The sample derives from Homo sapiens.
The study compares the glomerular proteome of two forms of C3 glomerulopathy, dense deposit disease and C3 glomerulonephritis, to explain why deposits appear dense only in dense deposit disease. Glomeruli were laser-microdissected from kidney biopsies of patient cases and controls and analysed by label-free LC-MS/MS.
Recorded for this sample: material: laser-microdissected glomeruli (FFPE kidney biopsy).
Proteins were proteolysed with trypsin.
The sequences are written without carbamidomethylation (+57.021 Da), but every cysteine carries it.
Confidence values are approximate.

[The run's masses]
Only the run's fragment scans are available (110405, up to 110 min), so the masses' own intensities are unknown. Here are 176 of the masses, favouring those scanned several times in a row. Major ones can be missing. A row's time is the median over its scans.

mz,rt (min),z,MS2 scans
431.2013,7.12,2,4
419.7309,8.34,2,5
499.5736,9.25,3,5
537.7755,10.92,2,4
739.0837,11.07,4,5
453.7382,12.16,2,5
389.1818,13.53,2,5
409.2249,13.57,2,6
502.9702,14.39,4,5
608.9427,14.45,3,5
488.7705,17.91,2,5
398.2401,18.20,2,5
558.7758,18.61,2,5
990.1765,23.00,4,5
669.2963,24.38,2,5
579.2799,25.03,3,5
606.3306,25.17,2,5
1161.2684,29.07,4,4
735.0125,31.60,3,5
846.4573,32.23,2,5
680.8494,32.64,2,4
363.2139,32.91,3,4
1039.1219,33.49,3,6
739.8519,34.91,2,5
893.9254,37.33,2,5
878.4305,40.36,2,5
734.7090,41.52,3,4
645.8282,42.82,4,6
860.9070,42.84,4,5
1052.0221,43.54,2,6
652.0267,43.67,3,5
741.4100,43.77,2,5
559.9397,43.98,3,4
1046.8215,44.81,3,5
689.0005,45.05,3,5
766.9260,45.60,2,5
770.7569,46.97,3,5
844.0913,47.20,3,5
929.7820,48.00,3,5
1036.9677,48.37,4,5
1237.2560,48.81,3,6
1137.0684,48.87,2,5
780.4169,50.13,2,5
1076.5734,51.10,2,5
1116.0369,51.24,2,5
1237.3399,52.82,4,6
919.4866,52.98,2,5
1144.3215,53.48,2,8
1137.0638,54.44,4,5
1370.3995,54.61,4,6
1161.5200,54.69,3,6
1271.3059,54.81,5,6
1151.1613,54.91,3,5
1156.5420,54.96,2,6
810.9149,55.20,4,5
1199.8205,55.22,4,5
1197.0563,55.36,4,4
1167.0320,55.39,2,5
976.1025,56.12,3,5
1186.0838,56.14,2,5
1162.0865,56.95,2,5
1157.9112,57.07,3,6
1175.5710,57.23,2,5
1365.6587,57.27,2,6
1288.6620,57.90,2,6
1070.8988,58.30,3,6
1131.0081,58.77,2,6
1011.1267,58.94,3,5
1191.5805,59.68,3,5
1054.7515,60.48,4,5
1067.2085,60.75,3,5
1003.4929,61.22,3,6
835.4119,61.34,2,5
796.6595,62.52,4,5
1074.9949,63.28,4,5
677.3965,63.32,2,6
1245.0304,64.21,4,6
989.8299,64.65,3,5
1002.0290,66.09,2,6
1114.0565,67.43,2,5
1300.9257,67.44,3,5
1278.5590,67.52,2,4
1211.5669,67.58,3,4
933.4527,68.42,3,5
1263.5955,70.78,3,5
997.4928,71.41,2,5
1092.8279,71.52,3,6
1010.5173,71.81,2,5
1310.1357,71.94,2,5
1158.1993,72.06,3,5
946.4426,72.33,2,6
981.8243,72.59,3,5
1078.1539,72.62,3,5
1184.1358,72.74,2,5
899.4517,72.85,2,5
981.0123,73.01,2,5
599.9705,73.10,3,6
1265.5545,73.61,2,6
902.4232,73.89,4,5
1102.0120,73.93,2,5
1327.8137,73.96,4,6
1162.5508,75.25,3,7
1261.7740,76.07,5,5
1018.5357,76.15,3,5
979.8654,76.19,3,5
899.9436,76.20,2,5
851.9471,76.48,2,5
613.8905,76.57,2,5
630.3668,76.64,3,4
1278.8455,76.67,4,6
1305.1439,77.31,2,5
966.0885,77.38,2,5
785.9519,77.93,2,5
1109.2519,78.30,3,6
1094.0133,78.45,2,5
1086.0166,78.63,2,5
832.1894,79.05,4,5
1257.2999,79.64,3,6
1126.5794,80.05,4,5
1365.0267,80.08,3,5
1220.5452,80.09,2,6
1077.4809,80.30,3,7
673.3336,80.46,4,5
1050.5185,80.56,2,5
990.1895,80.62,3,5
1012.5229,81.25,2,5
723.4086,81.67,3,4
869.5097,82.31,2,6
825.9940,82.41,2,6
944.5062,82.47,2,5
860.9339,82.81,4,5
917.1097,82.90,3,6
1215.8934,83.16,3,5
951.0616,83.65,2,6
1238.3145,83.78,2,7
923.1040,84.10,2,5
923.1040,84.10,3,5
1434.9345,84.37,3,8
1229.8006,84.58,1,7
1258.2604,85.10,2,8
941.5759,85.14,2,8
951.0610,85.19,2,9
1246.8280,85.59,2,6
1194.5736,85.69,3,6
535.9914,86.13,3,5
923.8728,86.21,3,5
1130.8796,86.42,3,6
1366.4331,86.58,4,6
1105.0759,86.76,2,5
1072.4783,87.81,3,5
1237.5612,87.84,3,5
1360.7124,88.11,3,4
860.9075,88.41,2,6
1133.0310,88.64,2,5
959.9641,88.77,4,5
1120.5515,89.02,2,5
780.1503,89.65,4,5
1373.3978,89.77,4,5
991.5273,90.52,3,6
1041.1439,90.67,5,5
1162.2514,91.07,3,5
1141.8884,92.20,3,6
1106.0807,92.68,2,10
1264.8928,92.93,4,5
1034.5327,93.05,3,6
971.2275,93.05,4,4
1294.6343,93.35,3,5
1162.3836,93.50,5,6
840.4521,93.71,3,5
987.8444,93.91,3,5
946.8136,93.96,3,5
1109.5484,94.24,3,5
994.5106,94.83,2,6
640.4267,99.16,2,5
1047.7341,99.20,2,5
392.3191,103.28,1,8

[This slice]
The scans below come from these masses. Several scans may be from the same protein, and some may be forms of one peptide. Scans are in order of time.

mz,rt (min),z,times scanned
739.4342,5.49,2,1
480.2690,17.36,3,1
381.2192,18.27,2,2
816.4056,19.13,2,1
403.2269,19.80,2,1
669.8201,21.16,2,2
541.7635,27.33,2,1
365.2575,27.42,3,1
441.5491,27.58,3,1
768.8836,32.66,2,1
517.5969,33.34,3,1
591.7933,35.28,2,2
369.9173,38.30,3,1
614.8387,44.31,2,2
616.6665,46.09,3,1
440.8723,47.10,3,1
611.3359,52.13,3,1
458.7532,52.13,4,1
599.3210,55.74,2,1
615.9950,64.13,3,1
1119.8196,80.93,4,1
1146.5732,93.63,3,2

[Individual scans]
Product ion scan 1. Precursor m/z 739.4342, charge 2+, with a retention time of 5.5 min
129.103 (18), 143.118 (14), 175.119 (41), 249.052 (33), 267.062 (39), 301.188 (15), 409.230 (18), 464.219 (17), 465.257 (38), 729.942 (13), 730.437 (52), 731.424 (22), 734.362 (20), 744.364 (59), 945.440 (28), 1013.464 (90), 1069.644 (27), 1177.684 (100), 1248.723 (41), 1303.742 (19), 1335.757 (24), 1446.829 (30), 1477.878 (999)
Matched peaks:
m/z 730.437: precursor-18(2+)
m/z 175.119: y1
m/z 1069.644: b11
m/z 1303.742: b13
m/z 409.230: y3
Best hit: KSAPSTGGVK[+28.0313]KPHR [15%]; or KSAPSTGGVKK[+28.0313]PHR [15%]; or other [70%]
Source protein: Histone H3.3 (H3-3A, P84243), if the peptide is right

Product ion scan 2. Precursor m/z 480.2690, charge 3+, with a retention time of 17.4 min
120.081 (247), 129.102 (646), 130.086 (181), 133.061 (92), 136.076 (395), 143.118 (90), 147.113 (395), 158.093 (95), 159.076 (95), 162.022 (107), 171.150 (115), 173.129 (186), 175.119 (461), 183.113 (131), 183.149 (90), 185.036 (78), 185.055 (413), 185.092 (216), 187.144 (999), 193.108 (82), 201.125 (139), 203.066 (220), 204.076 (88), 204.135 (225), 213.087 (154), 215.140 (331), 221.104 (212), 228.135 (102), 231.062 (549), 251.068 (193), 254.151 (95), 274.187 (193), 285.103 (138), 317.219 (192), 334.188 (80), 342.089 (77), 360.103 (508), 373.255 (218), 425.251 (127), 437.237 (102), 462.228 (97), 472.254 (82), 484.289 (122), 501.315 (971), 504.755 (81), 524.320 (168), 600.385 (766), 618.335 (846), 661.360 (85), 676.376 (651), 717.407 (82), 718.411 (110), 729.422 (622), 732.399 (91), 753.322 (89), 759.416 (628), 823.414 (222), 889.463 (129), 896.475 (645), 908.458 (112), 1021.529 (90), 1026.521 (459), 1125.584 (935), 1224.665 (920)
Matched peaks: nothing assigned
Best hit: not identified

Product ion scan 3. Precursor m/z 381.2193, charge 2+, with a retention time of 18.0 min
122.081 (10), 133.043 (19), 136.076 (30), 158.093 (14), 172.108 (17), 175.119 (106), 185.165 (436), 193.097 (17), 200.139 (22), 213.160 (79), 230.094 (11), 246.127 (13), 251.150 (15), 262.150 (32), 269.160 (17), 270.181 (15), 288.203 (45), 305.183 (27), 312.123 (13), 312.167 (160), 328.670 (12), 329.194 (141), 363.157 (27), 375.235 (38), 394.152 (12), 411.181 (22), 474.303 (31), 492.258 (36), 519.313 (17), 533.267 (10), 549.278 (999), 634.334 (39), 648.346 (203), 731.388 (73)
Matched peaks:
m/z 549.278: y5
m/z 185.165: a2
m/z 648.346: y6
m/z 312.167: y3-17
m/z 329.194: y3
m/z 175.119: y1
m/z 213.160: b2
m/z 492.258: y4
m/z 136.076: imm. Y
m/z 270.181: b3
m/z 158.093: y1-17
Best hit: LVGYPGR [99%]
Source protein: Exostosin-2 (EXT2, Q93063)
Another precursor seems to contribute: CLHPCVISR/3 at m/z 381.19, with y2 262.150, y3 375.235, b3 411.181, y4 474.303, y5 634.334, y6 731.388

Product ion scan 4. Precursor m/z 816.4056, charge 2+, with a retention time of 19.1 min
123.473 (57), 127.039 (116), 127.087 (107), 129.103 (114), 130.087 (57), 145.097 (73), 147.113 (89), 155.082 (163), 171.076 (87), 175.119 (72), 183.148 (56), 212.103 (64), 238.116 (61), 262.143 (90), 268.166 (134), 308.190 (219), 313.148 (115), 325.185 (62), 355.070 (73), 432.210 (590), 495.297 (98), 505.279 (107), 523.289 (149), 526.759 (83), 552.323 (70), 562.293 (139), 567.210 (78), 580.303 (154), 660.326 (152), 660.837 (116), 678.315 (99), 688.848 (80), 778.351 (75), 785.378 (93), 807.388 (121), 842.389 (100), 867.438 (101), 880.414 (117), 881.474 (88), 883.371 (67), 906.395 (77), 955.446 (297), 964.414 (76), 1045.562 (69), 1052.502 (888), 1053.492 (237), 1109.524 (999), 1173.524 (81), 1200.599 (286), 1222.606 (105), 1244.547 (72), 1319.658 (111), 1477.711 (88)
Matched peaks: nothing assigned
Best hit: no peptide assigned

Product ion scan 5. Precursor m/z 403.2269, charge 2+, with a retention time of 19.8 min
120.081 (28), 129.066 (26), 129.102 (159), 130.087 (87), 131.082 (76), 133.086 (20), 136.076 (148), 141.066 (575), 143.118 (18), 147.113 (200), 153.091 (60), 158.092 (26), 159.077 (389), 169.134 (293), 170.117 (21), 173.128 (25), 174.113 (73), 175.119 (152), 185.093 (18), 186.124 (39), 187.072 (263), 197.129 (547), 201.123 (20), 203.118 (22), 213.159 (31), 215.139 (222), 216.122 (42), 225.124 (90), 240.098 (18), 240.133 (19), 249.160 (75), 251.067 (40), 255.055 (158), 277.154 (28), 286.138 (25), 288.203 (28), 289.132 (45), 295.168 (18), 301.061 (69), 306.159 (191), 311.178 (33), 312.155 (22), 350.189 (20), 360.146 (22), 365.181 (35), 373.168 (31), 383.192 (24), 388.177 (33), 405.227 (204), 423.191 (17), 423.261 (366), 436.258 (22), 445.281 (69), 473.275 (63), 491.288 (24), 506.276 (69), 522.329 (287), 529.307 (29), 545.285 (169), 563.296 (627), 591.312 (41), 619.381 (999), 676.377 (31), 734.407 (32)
Matched peaks:
m/z 619.381: y5
m/z 159.077: a2
m/z 423.261: y3
m/z 522.329: y4
m/z 187.072: b2
m/z 147.113: y1
m/z 129.102: y1-18
m/z 136.076: imm. Y
m/z 130.087: y1-17
m/z 473.275: internal PVLY
m/z 365.181: b4-18
m/z 734.407: y6
m/z 383.192: b4
m/z 312.155: internal DPV
Best hit: ADPVLYK [98%]
Source protein: Exostosin-2 (EXT2, Q93063)
Another precursor seems to contribute: ELGTVMR/2 at m/z 403.22, with y1 175.119, y2 306.159, y3 405.227, y4 506.276, y5 563.296, y6 676.377

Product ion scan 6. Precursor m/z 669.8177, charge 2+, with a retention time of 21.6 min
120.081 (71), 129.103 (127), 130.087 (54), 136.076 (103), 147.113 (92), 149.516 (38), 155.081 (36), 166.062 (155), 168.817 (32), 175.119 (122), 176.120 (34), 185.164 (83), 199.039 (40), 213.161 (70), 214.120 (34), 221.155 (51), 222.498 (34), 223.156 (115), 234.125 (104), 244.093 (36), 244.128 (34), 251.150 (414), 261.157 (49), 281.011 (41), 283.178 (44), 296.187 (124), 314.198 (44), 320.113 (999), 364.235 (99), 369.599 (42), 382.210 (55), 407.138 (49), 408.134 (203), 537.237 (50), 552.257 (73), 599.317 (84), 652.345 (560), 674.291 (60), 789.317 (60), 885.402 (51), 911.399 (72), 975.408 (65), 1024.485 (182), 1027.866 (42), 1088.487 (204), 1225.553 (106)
Matched peaks:
m/z 251.150: b2
m/z 1088.487: y8
m/z 1024.485: y8-64
m/z 129.103: y1-18
m/z 223.156: a2
m/z 1225.553: y9
m/z 364.235: b3
m/z 147.113: y1
m/z 552.257: internal HLWD
m/z 911.399: y7-64
m/z 975.408: y7
m/z 789.317: y6
m/z 674.291: y5
m/z 130.087: y1-17
m/z 537.237: y4
m/z 261.157: y2
m/z 244.128: y2-17
Best hit: LHLWDHEM[+15.9949]NK [99%]
Source protein: Exostosin-2 (EXT2, Q93063)

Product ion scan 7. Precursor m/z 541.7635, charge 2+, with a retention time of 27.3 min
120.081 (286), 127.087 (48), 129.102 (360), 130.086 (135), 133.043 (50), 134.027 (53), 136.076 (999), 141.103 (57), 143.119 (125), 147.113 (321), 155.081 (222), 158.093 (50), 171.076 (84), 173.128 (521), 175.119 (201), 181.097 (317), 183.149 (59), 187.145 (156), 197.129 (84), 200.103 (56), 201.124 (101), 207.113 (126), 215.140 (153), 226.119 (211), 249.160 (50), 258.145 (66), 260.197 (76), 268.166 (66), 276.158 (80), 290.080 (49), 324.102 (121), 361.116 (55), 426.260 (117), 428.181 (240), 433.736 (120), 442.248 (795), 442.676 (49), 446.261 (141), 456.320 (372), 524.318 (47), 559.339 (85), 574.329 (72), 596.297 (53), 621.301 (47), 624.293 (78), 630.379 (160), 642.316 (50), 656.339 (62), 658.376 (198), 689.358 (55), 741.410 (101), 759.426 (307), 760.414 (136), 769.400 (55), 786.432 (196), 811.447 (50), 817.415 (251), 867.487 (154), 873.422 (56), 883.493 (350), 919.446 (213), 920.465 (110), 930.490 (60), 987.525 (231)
Matched peaks:
m/z 136.076: imm. Y
m/z 129.102: y1-18
m/z 147.113: y1
m/z 759.426: y7
m/z 919.446: y8
m/z 630.379: y6
m/z 446.261: y4
m/z 130.086: y1-17
m/z 324.102: b2
m/z 741.410: y7-18
m/z 559.339: y5
m/z 276.158: y2
m/z 258.145: y2-18
m/z 361.116: internal CEA
m/z 133.043: imm. C(cam)
Best hit: YCEALGLEK [99%]
Source protein: Thrombospondin type-1 domain-containing protein 7A (THSD7A, Q9UPZ6)

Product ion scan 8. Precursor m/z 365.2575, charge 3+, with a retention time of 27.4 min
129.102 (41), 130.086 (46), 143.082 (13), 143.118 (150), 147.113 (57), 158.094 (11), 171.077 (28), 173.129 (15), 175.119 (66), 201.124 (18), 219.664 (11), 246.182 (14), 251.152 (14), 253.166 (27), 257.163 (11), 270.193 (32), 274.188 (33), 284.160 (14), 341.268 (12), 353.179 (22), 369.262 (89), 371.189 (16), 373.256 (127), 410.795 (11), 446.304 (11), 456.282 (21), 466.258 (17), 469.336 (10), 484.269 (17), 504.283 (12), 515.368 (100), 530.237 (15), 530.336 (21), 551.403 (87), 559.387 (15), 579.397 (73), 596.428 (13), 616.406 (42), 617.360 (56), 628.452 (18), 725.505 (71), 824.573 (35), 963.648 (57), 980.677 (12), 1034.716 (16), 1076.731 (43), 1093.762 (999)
Matched peaks:
m/z 1093.762: precursor
m/z 373.256: y3
m/z 515.368: y4
m/z 369.262: b3
m/z 551.403: a5
m/z 579.397: b5
m/z 725.505: y6
m/z 175.119: y1
m/z 963.648: y8-17
m/z 824.573: y7
m/z 274.188: y2
m/z 270.193: b2
m/z 253.166: b2-17
m/z 628.452: y5
m/z 341.268: a3
m/z 980.677: y8
m/z 410.795: b7(2+)
m/z 257.163: y2-17
m/z 158.094: y1-17
Best hit: IRVPLK[+14.0157]VVR [90%]
Source protein: Exostosin-2 (EXT2, Q93063)

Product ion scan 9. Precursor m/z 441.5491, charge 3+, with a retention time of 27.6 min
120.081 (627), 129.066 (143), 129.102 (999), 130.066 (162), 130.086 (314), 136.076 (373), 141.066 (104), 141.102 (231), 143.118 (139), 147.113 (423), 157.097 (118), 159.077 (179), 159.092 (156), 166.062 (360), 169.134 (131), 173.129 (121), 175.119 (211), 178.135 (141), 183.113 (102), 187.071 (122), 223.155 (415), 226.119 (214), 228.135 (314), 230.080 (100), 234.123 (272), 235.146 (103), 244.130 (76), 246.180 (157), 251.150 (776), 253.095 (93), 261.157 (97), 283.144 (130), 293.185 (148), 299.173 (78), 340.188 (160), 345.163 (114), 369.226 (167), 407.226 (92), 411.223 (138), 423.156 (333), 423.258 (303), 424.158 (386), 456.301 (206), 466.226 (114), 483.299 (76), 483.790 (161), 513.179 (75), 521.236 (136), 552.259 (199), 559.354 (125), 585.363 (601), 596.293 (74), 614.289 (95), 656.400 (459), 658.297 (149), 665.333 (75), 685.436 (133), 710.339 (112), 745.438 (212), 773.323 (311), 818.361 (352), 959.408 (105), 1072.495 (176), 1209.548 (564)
Compared with scan 6, the neutral mass is about 16.00 Da lighter. Recurring here: scan 6's b2, y1 and y2. Moved by the same mass: that scan's y4 to 521.236, y5 to 658.297, y6 to 773.323, y7 to 959.408, y8 to 1072.495.
Matched peaks:
m/z 129.102: y1-18
m/z 251.150: b2
m/z 1209.548: y9
m/z 147.113: y1
m/z 223.155: a2
m/z 130.086: y1-17
m/z 773.323: y6
m/z 552.259: internal HLWD
m/z 1072.495: y8
m/z 159.092: imm. W
m/z 658.297: y5
m/z 521.236: y4
m/z 466.226: b7(2+)
m/z 959.408: y7
m/z 261.157: y2
m/z 244.130: y2-17
m/z 665.333: b5
m/z 513.179: internal DHEM
Best hit: LHLWDHEMNK [99%]
Source protein: Exostosin-2 (EXT2, Q93063)

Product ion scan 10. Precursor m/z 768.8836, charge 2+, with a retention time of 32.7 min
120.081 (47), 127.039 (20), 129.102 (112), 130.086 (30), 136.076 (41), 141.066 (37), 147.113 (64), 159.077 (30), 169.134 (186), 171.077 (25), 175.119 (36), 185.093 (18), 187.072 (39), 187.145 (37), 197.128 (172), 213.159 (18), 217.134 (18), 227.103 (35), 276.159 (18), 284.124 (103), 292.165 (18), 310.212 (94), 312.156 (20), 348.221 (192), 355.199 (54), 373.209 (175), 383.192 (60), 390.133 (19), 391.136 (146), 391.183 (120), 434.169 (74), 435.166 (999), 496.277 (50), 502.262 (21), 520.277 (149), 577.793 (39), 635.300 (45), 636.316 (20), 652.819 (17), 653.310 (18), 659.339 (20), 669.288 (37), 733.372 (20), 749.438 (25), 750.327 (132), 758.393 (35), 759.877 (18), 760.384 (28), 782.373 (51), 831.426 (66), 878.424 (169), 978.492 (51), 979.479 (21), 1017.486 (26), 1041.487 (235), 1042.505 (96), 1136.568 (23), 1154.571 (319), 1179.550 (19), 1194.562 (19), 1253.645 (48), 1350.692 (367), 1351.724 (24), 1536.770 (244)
Relative to scan 5, the neutral mass is about 731.31 Da heavier. The peaks in common include that scan's b2, b4 and y1. Shifted by that mass: that scan's y3 to 1154.571 (y9 here), y4 to 1253.645 (y10 here), y5 to 1350.692 (y11 here).
Matched peaks:
m/z 1350.692: y11
m/z 1154.571: y9
m/z 1041.487: y8
m/z 169.134: internal PV-28
m/z 373.209: y3
m/z 197.128: internal PV
m/z 878.424: y7
m/z 520.277: y4
m/z 750.327: y6
m/z 129.102: y1-18
m/z 284.124: b3
m/z 310.212: internal PVL
m/z 147.113: y1
m/z 383.192: b4
m/z 355.199: y3-18
m/z 496.277: b5
m/z 1253.645: y10
m/z 120.081: imm. F
m/z 635.300: y5
m/z 136.076: imm. Y
m/z 187.072: b2
m/z 577.793: y9(2+)
m/z 227.103: internal PE
m/z 130.086: y1-17
m/z 159.077: a2
m/z 760.384: precursor-18(2+) M+1
m/z 1017.486: b9
m/z 1136.568: y9-18
m/z 502.262: y4-18
m/z 733.372: y12(2+)
m/z 312.156: internal DPV
m/z 659.339: b6
m/z 276.159: y2
m/z 213.159: internal VL
m/z 759.877: precursor-18(2+)
m/z 292.165: internal YK
Best hit: ADPVLYKDDFPEK [99%]
Source protein: Exostosin-2 (EXT2, Q93063)

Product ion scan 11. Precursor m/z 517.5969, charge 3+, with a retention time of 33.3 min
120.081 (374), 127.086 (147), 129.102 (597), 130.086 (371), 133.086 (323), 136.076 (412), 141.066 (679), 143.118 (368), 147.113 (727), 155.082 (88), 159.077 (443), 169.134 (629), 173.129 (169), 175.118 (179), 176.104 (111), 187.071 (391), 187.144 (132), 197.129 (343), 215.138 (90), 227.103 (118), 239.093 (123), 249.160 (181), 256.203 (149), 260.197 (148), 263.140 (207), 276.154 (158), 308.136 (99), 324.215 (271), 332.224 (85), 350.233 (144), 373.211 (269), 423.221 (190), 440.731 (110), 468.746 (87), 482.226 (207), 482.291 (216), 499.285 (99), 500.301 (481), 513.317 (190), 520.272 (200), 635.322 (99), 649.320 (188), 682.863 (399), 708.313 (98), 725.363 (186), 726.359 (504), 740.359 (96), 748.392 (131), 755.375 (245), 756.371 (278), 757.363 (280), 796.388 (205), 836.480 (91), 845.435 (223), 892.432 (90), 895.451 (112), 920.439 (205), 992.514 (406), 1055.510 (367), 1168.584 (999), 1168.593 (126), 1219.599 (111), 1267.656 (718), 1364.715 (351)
Matched peaks: nothing assigned
Best hit: unknown

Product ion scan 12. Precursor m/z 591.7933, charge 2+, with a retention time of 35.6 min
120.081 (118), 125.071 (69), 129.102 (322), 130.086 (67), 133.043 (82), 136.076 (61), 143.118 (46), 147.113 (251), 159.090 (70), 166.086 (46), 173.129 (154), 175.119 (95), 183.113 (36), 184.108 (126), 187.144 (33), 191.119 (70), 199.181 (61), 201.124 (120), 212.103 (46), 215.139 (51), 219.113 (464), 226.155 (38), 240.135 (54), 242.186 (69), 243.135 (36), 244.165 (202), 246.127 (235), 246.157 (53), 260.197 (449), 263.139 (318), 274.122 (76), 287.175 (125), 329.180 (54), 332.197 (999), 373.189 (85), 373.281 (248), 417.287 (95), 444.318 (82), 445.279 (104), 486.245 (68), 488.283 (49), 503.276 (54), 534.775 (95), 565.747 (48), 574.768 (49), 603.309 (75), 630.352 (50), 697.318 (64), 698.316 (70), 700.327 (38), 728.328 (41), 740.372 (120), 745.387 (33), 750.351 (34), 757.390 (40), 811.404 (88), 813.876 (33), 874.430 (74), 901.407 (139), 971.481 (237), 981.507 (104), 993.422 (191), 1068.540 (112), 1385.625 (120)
Matched peaks:
m/z 129.102: y1-18
m/z 147.113: y1
m/z 971.481: y8
m/z 244.165: y2
m/z 184.108: a2
m/z 1068.540: y9
m/z 534.775: y9(2+)
m/z 874.430: y7
m/z 159.090: imm. W
m/z 486.245: y8(2+)
m/z 130.086: y1-17
m/z 212.103: b2
m/z 226.155: y2-18
m/z 745.387: y6
Best hit: NPPEDSLWPK [99%]
Source protein: Exostosin-2 (EXT2, Q93063)

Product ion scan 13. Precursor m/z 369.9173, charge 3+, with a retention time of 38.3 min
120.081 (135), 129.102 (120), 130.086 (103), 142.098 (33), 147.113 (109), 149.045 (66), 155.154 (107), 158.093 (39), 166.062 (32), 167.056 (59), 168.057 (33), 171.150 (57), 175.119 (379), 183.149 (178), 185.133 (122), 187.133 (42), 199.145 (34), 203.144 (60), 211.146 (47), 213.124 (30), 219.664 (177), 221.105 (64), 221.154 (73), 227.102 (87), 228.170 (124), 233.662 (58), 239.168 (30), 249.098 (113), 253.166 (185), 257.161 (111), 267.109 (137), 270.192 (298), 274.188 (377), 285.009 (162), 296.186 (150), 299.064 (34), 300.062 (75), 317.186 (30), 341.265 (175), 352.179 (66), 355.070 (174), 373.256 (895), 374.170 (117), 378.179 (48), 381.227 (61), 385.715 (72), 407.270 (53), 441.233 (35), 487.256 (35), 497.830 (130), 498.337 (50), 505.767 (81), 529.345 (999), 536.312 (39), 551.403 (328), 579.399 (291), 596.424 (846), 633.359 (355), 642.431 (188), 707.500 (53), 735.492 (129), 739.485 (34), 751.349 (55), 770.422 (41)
Relative to scan 8, the neutral mass is about 13.98 Da heavier. Recurring here: that scan's b2, b5, y1, y2 and y3. Shifted by that mass: that scan's y4 to 529.345, y5 to 642.431, y6 to 739.485.
Matched peaks:
m/z 529.345: y4
m/z 373.256: y3
m/z 175.119: y1
m/z 274.188: y2
m/z 551.403: a5
m/z 270.192: b2
m/z 579.399: b5
m/z 642.431: y5
m/z 253.166: b2-17
m/z 183.149: internal PL-28
m/z 341.265: a3
m/z 497.830: y8(2+)
m/z 735.492: b6
m/z 185.133: b3(2+)
m/z 257.161: y2-17
m/z 233.662: b4(2+)
m/z 171.150: internal VV-28
m/z 211.146: internal PL
m/z 187.133: y3(2+)
m/z 158.093: y1-17
m/z 199.145: internal VV
m/z 739.485: y6
Best hit: IRVPLK[+27.9949]VVR [90%]
Source protein: Exostosin-2 (EXT2, Q93063)

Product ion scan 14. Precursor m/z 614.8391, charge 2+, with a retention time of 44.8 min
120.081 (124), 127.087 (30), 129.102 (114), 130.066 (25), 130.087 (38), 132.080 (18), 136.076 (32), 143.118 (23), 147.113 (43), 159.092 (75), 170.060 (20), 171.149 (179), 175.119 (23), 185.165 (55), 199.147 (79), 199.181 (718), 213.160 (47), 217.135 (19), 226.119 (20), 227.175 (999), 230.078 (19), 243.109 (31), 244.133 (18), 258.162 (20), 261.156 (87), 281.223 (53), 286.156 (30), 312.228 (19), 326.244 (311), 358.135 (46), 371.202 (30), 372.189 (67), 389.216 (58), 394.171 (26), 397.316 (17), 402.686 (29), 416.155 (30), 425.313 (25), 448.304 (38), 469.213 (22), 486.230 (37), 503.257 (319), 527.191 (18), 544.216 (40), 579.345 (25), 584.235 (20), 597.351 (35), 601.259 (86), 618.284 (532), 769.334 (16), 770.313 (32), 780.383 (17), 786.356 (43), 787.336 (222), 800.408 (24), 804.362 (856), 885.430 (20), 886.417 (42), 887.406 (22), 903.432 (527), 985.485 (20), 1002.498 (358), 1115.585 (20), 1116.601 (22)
Matched peaks:
m/z 227.175: b2
m/z 804.362: y6
m/z 199.181: a2
m/z 618.284: y5
m/z 903.432: y7
m/z 1002.498: y8
m/z 503.257: y4
m/z 326.244: b3
m/z 787.336: y6-17
m/z 129.102: y1-18
m/z 261.156: y2
m/z 601.259: y5-17
m/z 159.092: imm. W
m/z 372.189: y3-17
m/z 389.216: y3
m/z 185.165: internal LV-28
m/z 213.160: internal LV
m/z 358.135: internal N[+0.9840]NQ
m/z 147.113: y1
m/z 544.216: internal WN[+0.9840]NQ
m/z 130.087: y1-17
m/z 486.230: y4-17
m/z 243.109: internal NQ
m/z 371.202: y3-18
m/z 416.155: internal WN[+0.9840]N
m/z 286.156: internal VW
m/z 402.686: y6(2+)
m/z 394.171: y6-17(2+)
m/z 425.313: b4
m/z 258.162: internal VW-28
m/z 1115.585: y9
m/z 312.228: internal LVV
m/z 230.078: internal N[+0.9840]N
m/z 397.316: a4
Best hit: LLVVWN[+0.9840]NQNK [98%]
Source protein: Exostosin-2 (EXT2, Q93063)

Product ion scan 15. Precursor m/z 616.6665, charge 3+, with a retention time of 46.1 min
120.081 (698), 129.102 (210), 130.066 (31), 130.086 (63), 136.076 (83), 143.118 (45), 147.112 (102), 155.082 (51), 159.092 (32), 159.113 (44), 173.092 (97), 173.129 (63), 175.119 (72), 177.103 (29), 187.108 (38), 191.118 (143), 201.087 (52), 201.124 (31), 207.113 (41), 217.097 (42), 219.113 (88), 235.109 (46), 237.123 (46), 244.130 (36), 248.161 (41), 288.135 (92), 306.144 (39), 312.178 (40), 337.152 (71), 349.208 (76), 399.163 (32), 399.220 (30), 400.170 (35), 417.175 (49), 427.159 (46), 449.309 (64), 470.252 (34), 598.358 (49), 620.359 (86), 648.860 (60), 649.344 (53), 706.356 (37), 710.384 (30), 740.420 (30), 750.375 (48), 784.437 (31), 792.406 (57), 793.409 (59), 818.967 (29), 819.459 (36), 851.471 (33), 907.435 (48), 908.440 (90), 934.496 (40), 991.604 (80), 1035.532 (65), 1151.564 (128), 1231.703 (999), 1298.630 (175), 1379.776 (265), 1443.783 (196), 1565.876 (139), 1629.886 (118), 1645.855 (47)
Matched peaks:
m/z 120.081: imm. F
m/z 1379.776: y12-64
m/z 1443.783: y12
m/z 191.118: a2
m/z 1565.876: y14-64
m/z 1629.886: y14
m/z 288.135: b3-18
m/z 219.113: b2
m/z 991.604: y8
m/z 175.119: y1
m/z 648.860: y11(2+)
m/z 312.178: y2
m/z 306.144: b3
Best hit: FASVFGTM[+15.9949]PLK[+14.0157]VVEHR [65%]; or FASVFGTM[+15.9949]PLKVVE[+14.0157]HR [15%]; or other [20%]
Source protein: Exostosin-2 (EXT2, Q93063)

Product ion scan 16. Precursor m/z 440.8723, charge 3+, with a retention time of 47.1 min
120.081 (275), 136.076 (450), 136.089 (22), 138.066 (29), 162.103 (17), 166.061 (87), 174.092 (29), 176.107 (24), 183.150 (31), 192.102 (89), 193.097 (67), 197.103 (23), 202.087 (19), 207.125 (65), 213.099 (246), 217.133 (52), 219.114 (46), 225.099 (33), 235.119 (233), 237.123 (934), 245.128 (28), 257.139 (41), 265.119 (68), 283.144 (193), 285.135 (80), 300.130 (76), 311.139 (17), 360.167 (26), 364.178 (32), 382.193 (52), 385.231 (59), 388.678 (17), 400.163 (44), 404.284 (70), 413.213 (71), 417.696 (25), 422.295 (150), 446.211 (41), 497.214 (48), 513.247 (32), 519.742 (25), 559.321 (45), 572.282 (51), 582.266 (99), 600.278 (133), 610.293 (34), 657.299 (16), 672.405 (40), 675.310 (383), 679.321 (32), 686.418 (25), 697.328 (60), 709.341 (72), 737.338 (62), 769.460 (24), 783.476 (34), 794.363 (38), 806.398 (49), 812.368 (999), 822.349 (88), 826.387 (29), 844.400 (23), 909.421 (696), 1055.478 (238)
Matched peaks: nothing assigned
Best hit: unidentified

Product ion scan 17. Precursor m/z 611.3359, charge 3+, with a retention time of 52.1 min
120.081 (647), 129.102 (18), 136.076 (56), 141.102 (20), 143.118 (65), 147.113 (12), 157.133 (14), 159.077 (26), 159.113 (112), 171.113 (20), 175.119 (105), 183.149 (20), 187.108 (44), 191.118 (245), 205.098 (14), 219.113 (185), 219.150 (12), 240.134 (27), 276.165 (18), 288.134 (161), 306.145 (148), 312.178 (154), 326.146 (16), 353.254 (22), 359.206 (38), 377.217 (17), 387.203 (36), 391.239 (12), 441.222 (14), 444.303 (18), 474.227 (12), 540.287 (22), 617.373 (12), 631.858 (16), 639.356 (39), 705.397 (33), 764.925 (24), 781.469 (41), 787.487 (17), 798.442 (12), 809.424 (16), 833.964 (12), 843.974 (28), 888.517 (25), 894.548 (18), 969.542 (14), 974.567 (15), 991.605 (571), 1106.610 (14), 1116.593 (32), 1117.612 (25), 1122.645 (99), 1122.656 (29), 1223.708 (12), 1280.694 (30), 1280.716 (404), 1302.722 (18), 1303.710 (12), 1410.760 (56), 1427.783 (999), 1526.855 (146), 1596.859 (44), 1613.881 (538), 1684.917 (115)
Matched peaks:
m/z 1427.783: y12
m/z 120.081: imm. F
m/z 991.605: y8
m/z 1613.881: y14
m/z 1280.716: y11
m/z 191.118: a2
m/z 219.113: b2
m/z 288.134: b3-18
m/z 312.178: y2
m/z 306.145: b3
m/z 1526.855: y13
m/z 1684.917: y15
m/z 159.113: internal SV-28
m/z 175.119: y1
m/z 1122.645: y9
m/z 1410.760: y12-17
m/z 187.108: internal SV
m/z 1596.859: y14-17
m/z 781.469: y6
m/z 639.356: y5
m/z 387.203: b4-18
m/z 159.077: internal AS
m/z 540.287: y4
m/z 353.254: internal PLK[+14.0157]
m/z 894.548: y7
m/z 631.858: y11-18(2+)
m/z 441.222: y3
m/z 205.098: internal FG
m/z 833.964: y15-18(2+)
m/z 391.239: y6(2+)
m/z 798.442: y14-18(2+)
Best hit: FASVFGTMPLK[+14.0157]VVEHR [90%]
Source protein: Exostosin-2 (EXT2, Q93063)

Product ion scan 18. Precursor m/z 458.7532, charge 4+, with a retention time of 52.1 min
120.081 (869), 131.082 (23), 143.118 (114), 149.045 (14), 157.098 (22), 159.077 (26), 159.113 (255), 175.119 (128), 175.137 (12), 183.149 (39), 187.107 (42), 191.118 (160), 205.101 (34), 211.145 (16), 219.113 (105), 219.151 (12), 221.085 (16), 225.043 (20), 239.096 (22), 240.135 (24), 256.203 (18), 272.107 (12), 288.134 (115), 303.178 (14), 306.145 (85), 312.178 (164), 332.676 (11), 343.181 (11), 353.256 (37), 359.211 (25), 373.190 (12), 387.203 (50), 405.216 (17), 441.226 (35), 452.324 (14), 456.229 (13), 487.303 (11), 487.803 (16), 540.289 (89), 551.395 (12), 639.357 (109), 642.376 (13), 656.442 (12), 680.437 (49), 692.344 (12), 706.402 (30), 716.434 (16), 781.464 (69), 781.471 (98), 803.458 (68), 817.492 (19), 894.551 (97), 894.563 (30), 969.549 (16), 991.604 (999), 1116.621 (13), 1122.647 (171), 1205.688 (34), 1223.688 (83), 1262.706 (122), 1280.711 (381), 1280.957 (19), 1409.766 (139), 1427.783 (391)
The same neutral mass as scan 17, at another charge and at about the same time. The peaks in common include scan 17's y4, y5, y6, y7, y8, y9, y11 and y12.
Matched peaks:
m/z 991.604: y8
m/z 120.081: imm. F
m/z 1427.783: y12
m/z 1280.711: y11
m/z 159.113: internal SV-28
m/z 1122.647: y9
m/z 312.178: y2
m/z 191.118: a2
m/z 1409.766: y12-18
m/z 175.119: y1
m/z 1262.706: y11-18
m/z 288.134: b3-18
m/z 639.357: y5
m/z 219.113: b2
m/z 781.471: y6
m/z 894.551: y7
m/z 540.289: y4
m/z 306.145: b3
m/z 1223.688: y10
m/z 387.203: b4-18
m/z 680.437: internal PLK[+14.0157]VVE
m/z 187.107: internal SV
m/z 183.149: internal PL-28
m/z 353.256: internal PLK[+14.0157]
m/z 1205.688: y10-18
m/z 159.077: internal AS
m/z 131.082: internal AS-28
m/z 256.203: internal LK[+14.0157]
m/z 405.216: b4
m/z 211.145: internal PL
m/z 452.324: internal PLK[+14.0157]V
m/z 692.344: b7-18
m/z 551.395: internal PLK[+14.0157]VV
m/z 487.303: y8-18(2+)
Best hit: FASVFGTMPLK[+14.0157]VVEHR [90%]
Source protein: Exostosin-2 (EXT2, Q93063)

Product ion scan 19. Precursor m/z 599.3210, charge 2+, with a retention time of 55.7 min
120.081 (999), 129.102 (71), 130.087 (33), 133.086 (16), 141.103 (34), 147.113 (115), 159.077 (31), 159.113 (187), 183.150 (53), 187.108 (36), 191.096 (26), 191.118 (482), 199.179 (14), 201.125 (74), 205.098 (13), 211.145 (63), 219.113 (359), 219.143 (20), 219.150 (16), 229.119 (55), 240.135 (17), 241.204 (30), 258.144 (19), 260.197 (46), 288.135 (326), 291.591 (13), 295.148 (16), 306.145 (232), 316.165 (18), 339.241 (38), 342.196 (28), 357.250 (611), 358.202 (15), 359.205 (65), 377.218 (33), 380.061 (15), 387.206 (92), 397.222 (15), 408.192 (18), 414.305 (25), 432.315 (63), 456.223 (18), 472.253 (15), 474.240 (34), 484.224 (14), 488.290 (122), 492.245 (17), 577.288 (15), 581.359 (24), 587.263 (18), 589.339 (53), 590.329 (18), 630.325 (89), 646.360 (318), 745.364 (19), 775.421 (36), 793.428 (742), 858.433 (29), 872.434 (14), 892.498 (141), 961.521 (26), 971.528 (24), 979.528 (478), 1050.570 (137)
Against scan 18, the neutral mass is about 634.36 Da lighter. The peaks in common include that scan's b2 and b3. Moved by the same mass: scan 18's y6 to 147.113 (y1 here), y7 to 260.197 (y2 here), y8 to 357.250 (y3 here), y9 to 488.290 (y4 here), y10 to 589.339 (y5 here).
Matched peaks:
m/z 120.081: imm. F
m/z 793.428: y7
m/z 357.250: y3
m/z 191.118: a2
m/z 979.528: y9
m/z 219.113: b2
m/z 288.135: b3-18
m/z 646.360: y6
m/z 306.145: b3
m/z 159.113: internal SV-28
m/z 892.498: y8
m/z 1050.570: y10
m/z 488.290: y4
m/z 147.113: y1
m/z 387.206: b4-18
m/z 129.102: y1-18
m/z 211.145: internal PL
m/z 589.339: y5
m/z 183.150: internal PL-28
m/z 260.197: y2
m/z 339.241: y3-18
m/z 775.421: y7-18
m/z 187.108: internal SV
m/z 130.087: y1-17
m/z 159.077: internal AS
m/z 961.521: y9-18
m/z 258.144: internal ASV
m/z 240.135: internal ASV-18
m/z 397.222: y7(2+)
m/z 205.098: internal FG
Best hit: FASVFGTMPLK [99%]
Source protein: Exostosin-2 (EXT2, Q93063)

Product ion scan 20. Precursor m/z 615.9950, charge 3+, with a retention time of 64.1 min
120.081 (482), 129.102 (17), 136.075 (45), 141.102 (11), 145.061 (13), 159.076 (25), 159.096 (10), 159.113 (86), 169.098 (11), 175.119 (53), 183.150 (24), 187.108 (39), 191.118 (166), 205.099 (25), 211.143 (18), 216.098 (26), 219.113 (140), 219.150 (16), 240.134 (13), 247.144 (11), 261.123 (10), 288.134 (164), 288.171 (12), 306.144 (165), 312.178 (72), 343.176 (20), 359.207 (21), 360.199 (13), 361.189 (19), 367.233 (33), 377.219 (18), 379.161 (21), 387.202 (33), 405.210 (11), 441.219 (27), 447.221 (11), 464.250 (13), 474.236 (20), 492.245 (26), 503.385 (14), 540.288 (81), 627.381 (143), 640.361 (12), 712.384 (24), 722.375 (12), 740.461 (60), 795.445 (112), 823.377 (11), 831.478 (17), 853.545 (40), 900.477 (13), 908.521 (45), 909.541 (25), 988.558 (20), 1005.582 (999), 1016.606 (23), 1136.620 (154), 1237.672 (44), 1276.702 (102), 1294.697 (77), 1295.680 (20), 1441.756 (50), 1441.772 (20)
Relative to scan 17, this peptide measures about 13.98 Da heavier. Recurring here: scan 17's b2, b3, y1, y2, y3 and y4. Shifted by that mass: that scan's y6 to 795.445, y7 to 908.521, y8 to 1005.582, y9 to 1136.620, y11 to 1294.697.
Matched peaks:
m/z 1005.582: y8
m/z 120.081: imm. F
m/z 191.118: a2
m/z 306.144: b3
m/z 288.134: b3-18
m/z 1136.620: y9
m/z 219.113: b2
m/z 795.445: y6
m/z 159.113: internal SV-28
m/z 540.288: y4
m/z 1294.697: y11
m/z 312.178: y2
m/z 175.119: y1
m/z 1441.756: y12
m/z 908.521: y7
m/z 1237.672: y10
m/z 187.108: internal SV
m/z 387.202: b4-18
m/z 367.233: internal PLK[+27.9949]
m/z 441.219: y3
m/z 159.076: internal AS
m/z 712.384: y12-18(2+)
m/z 183.150: internal PL-28
m/z 988.558: y8-17
m/z 377.219: a4
m/z 211.143: internal PL
m/z 219.150: internal VF-28
m/z 405.210: b4
m/z 823.377: b8-18
m/z 169.098: internal SV-18
m/z 247.144: internal VF
Best hit: FASVFGTMPLK[+27.9949]VVEHR [90%]
Source protein: Exostosin-2 (EXT2, Q93063)

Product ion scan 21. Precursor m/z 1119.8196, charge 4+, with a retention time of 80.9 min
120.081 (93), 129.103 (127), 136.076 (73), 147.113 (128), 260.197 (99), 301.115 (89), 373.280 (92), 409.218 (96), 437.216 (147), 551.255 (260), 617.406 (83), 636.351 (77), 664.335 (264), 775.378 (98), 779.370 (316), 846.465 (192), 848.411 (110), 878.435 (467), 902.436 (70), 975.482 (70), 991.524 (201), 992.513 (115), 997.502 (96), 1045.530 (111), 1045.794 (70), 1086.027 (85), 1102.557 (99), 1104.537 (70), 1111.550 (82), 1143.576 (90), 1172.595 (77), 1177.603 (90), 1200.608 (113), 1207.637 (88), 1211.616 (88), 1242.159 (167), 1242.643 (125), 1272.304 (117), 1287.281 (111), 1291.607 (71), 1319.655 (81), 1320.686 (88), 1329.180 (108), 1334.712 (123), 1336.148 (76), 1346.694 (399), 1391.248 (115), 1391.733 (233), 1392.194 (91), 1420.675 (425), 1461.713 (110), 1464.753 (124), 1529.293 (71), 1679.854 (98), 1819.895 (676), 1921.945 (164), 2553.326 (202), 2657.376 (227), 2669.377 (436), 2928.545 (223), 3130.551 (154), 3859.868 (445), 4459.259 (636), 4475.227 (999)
Matched peaks:
m/z 1819.895: y16
m/z 878.435: b8
m/z 3859.868: b35
m/z 1420.675: b13
m/z 1346.694: y12
m/z 779.370: b7
m/z 664.335: b6
m/z 551.255: b5
m/z 2657.376: b24
m/z 2928.545: y26
m/z 991.524: b9
m/z 846.465: y7
m/z 1242.159: y22(2+)
m/z 1921.945: b35-17(2+)
m/z 3130.551: b28
m/z 437.216: b4
m/z 147.113: y1
m/z 129.103: y1-18
m/z 1464.753: y26(2+)
m/z 1334.712: y24(2+)
m/z 1391.248: y25(2+)
m/z 1287.281: b35(3+)
m/z 1461.713: y13
m/z 848.411: b15(2+)
m/z 1329.180: b24(2+)
m/z 1102.557: b10-18
m/z 260.197: y2
m/z 409.218: a4
m/z 997.502: b18(2+)
m/z 120.081: imm. F
m/z 373.280: y3
m/z 1177.603: b11
m/z 301.115: internal EGN
m/z 1320.686: b24-17(2+)
m/z 1086.027: y19(2+)
m/z 617.406: y5
m/z 636.351: a6
m/z 1172.595: b32(3+)
m/z 1291.607: b12
Best hit: LGEHNIDVLEGNEQFINAAKIITHPNFN[+0.9840]GNTLDNDIMLIK [95%]
Source protein: Trypsin (P00761, Sus scrofa), a common contaminant

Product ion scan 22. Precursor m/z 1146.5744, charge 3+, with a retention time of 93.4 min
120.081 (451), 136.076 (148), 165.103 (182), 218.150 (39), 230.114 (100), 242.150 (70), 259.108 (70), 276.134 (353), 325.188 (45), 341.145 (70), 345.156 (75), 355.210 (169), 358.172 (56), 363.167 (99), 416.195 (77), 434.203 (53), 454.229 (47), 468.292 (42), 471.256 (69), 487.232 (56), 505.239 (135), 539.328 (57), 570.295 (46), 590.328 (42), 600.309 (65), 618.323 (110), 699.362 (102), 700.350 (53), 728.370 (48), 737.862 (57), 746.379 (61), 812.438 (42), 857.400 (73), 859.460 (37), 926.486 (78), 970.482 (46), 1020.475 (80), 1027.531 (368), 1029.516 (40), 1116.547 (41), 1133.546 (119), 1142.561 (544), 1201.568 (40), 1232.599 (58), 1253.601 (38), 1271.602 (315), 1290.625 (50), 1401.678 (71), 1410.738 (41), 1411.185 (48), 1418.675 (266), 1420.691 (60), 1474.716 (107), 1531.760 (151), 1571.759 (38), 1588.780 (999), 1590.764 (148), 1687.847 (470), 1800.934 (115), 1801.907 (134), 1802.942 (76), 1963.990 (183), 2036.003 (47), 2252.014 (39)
Matched peaks:
m/z 1588.780: y14
m/z 1142.561: y10
m/z 1687.847: y15
m/z 120.081: imm. F
m/z 1027.531: y9
m/z 276.134: b2
m/z 1271.602: y11
m/z 1418.675: y12
m/z 1963.990: y17
m/z 355.210: y3
m/z 1531.760: y13
m/z 136.076: imm. Y
m/z 505.239: b5
m/z 1800.934: y16
m/z 618.323: b6
m/z 1474.716: b15
m/z 699.362: y6
m/z 230.114: internal SAA
m/z 363.167: b3
m/z 926.486: y8
m/z 416.195: b4-18
m/z 345.156: b3-18
m/z 1401.678: y26-18(2+)
m/z 259.108: b2-17
m/z 242.150: internal LQ
m/z 600.309: b6-18
m/z 746.379: b8
m/z 539.328: y5
m/z 487.232: b5-18
m/z 358.172: internal QSAA
m/z 434.203: b4
m/z 728.370: b8-18
m/z 468.292: y4
m/z 590.328: a6
m/z 812.438: y7
m/z 218.150: y2
m/z 1571.759: y14-17
m/z 1253.601: y11-18
m/z 859.460: b9
Best hit: FQSAAIGALQEASEAYLVGLFEDTNLCAIHAK [99%]
Source protein: Histone H3.3 (H3-3A, P84243)

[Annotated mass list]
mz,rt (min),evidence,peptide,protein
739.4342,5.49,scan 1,KSAPSTGGVK[+28.0313]KPHR (only a guess),"H3-3A, if the peptide is right"
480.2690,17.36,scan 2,not assigned,-
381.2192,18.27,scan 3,LVGYPGR,EXT2
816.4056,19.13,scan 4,not assigned,-
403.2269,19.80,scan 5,ADPVLYK,EXT2
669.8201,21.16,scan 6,LHLWDHEM[+15.9949]NK,EXT2
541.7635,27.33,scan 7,YCEALGLEK,THSD7A
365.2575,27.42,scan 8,IRVPLK[+14.0157]VVR,EXT2
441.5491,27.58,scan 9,LHLWDHEMNK,EXT2
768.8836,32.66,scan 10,ADPVLYKDDFPEK,EXT2
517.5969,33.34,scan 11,not assigned,-
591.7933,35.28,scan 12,NPPEDSLWPK,EXT2
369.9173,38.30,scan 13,IRVPLK[+27.9949]VVR,EXT2
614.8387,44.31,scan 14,LLVVWN[+0.9840]NQNK,EXT2
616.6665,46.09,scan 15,FASVFGTM[+15.9949]PLK[+14.0157]VVEHR (site uncertain),EXT2
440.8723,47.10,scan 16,not assigned,-
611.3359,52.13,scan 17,FASVFGTMPLK[+14.0157]VVEHR,EXT2
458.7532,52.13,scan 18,FASVFGTMPLK[+14.0157]VVEHR,EXT2
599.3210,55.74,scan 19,FASVFGTMPLK,EXT2
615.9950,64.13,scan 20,FASVFGTMPLK[+27.9949]VVEHR,EXT2
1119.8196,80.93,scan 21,LGEHNIDVLEGNEQFINAAKIITHPNFN[+0.9840]GNTLDNDIMLIK,"Trypsin (P00761) of Sus scrofa, a contaminant"
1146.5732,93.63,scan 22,FQSAAIGALQEASEAYLVGLFEDTNLCAIHAK,H3-3A

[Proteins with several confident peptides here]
- Scans 3, 5, 6, 8, 9, 10, 12, 13, 14, 15, 17, 18, 19 and 20: 9 peptides of Exostosin-2 (EXT2, Q93063). These scans cover residues 485-513, 563-579 and 680-708 of its 718 residues.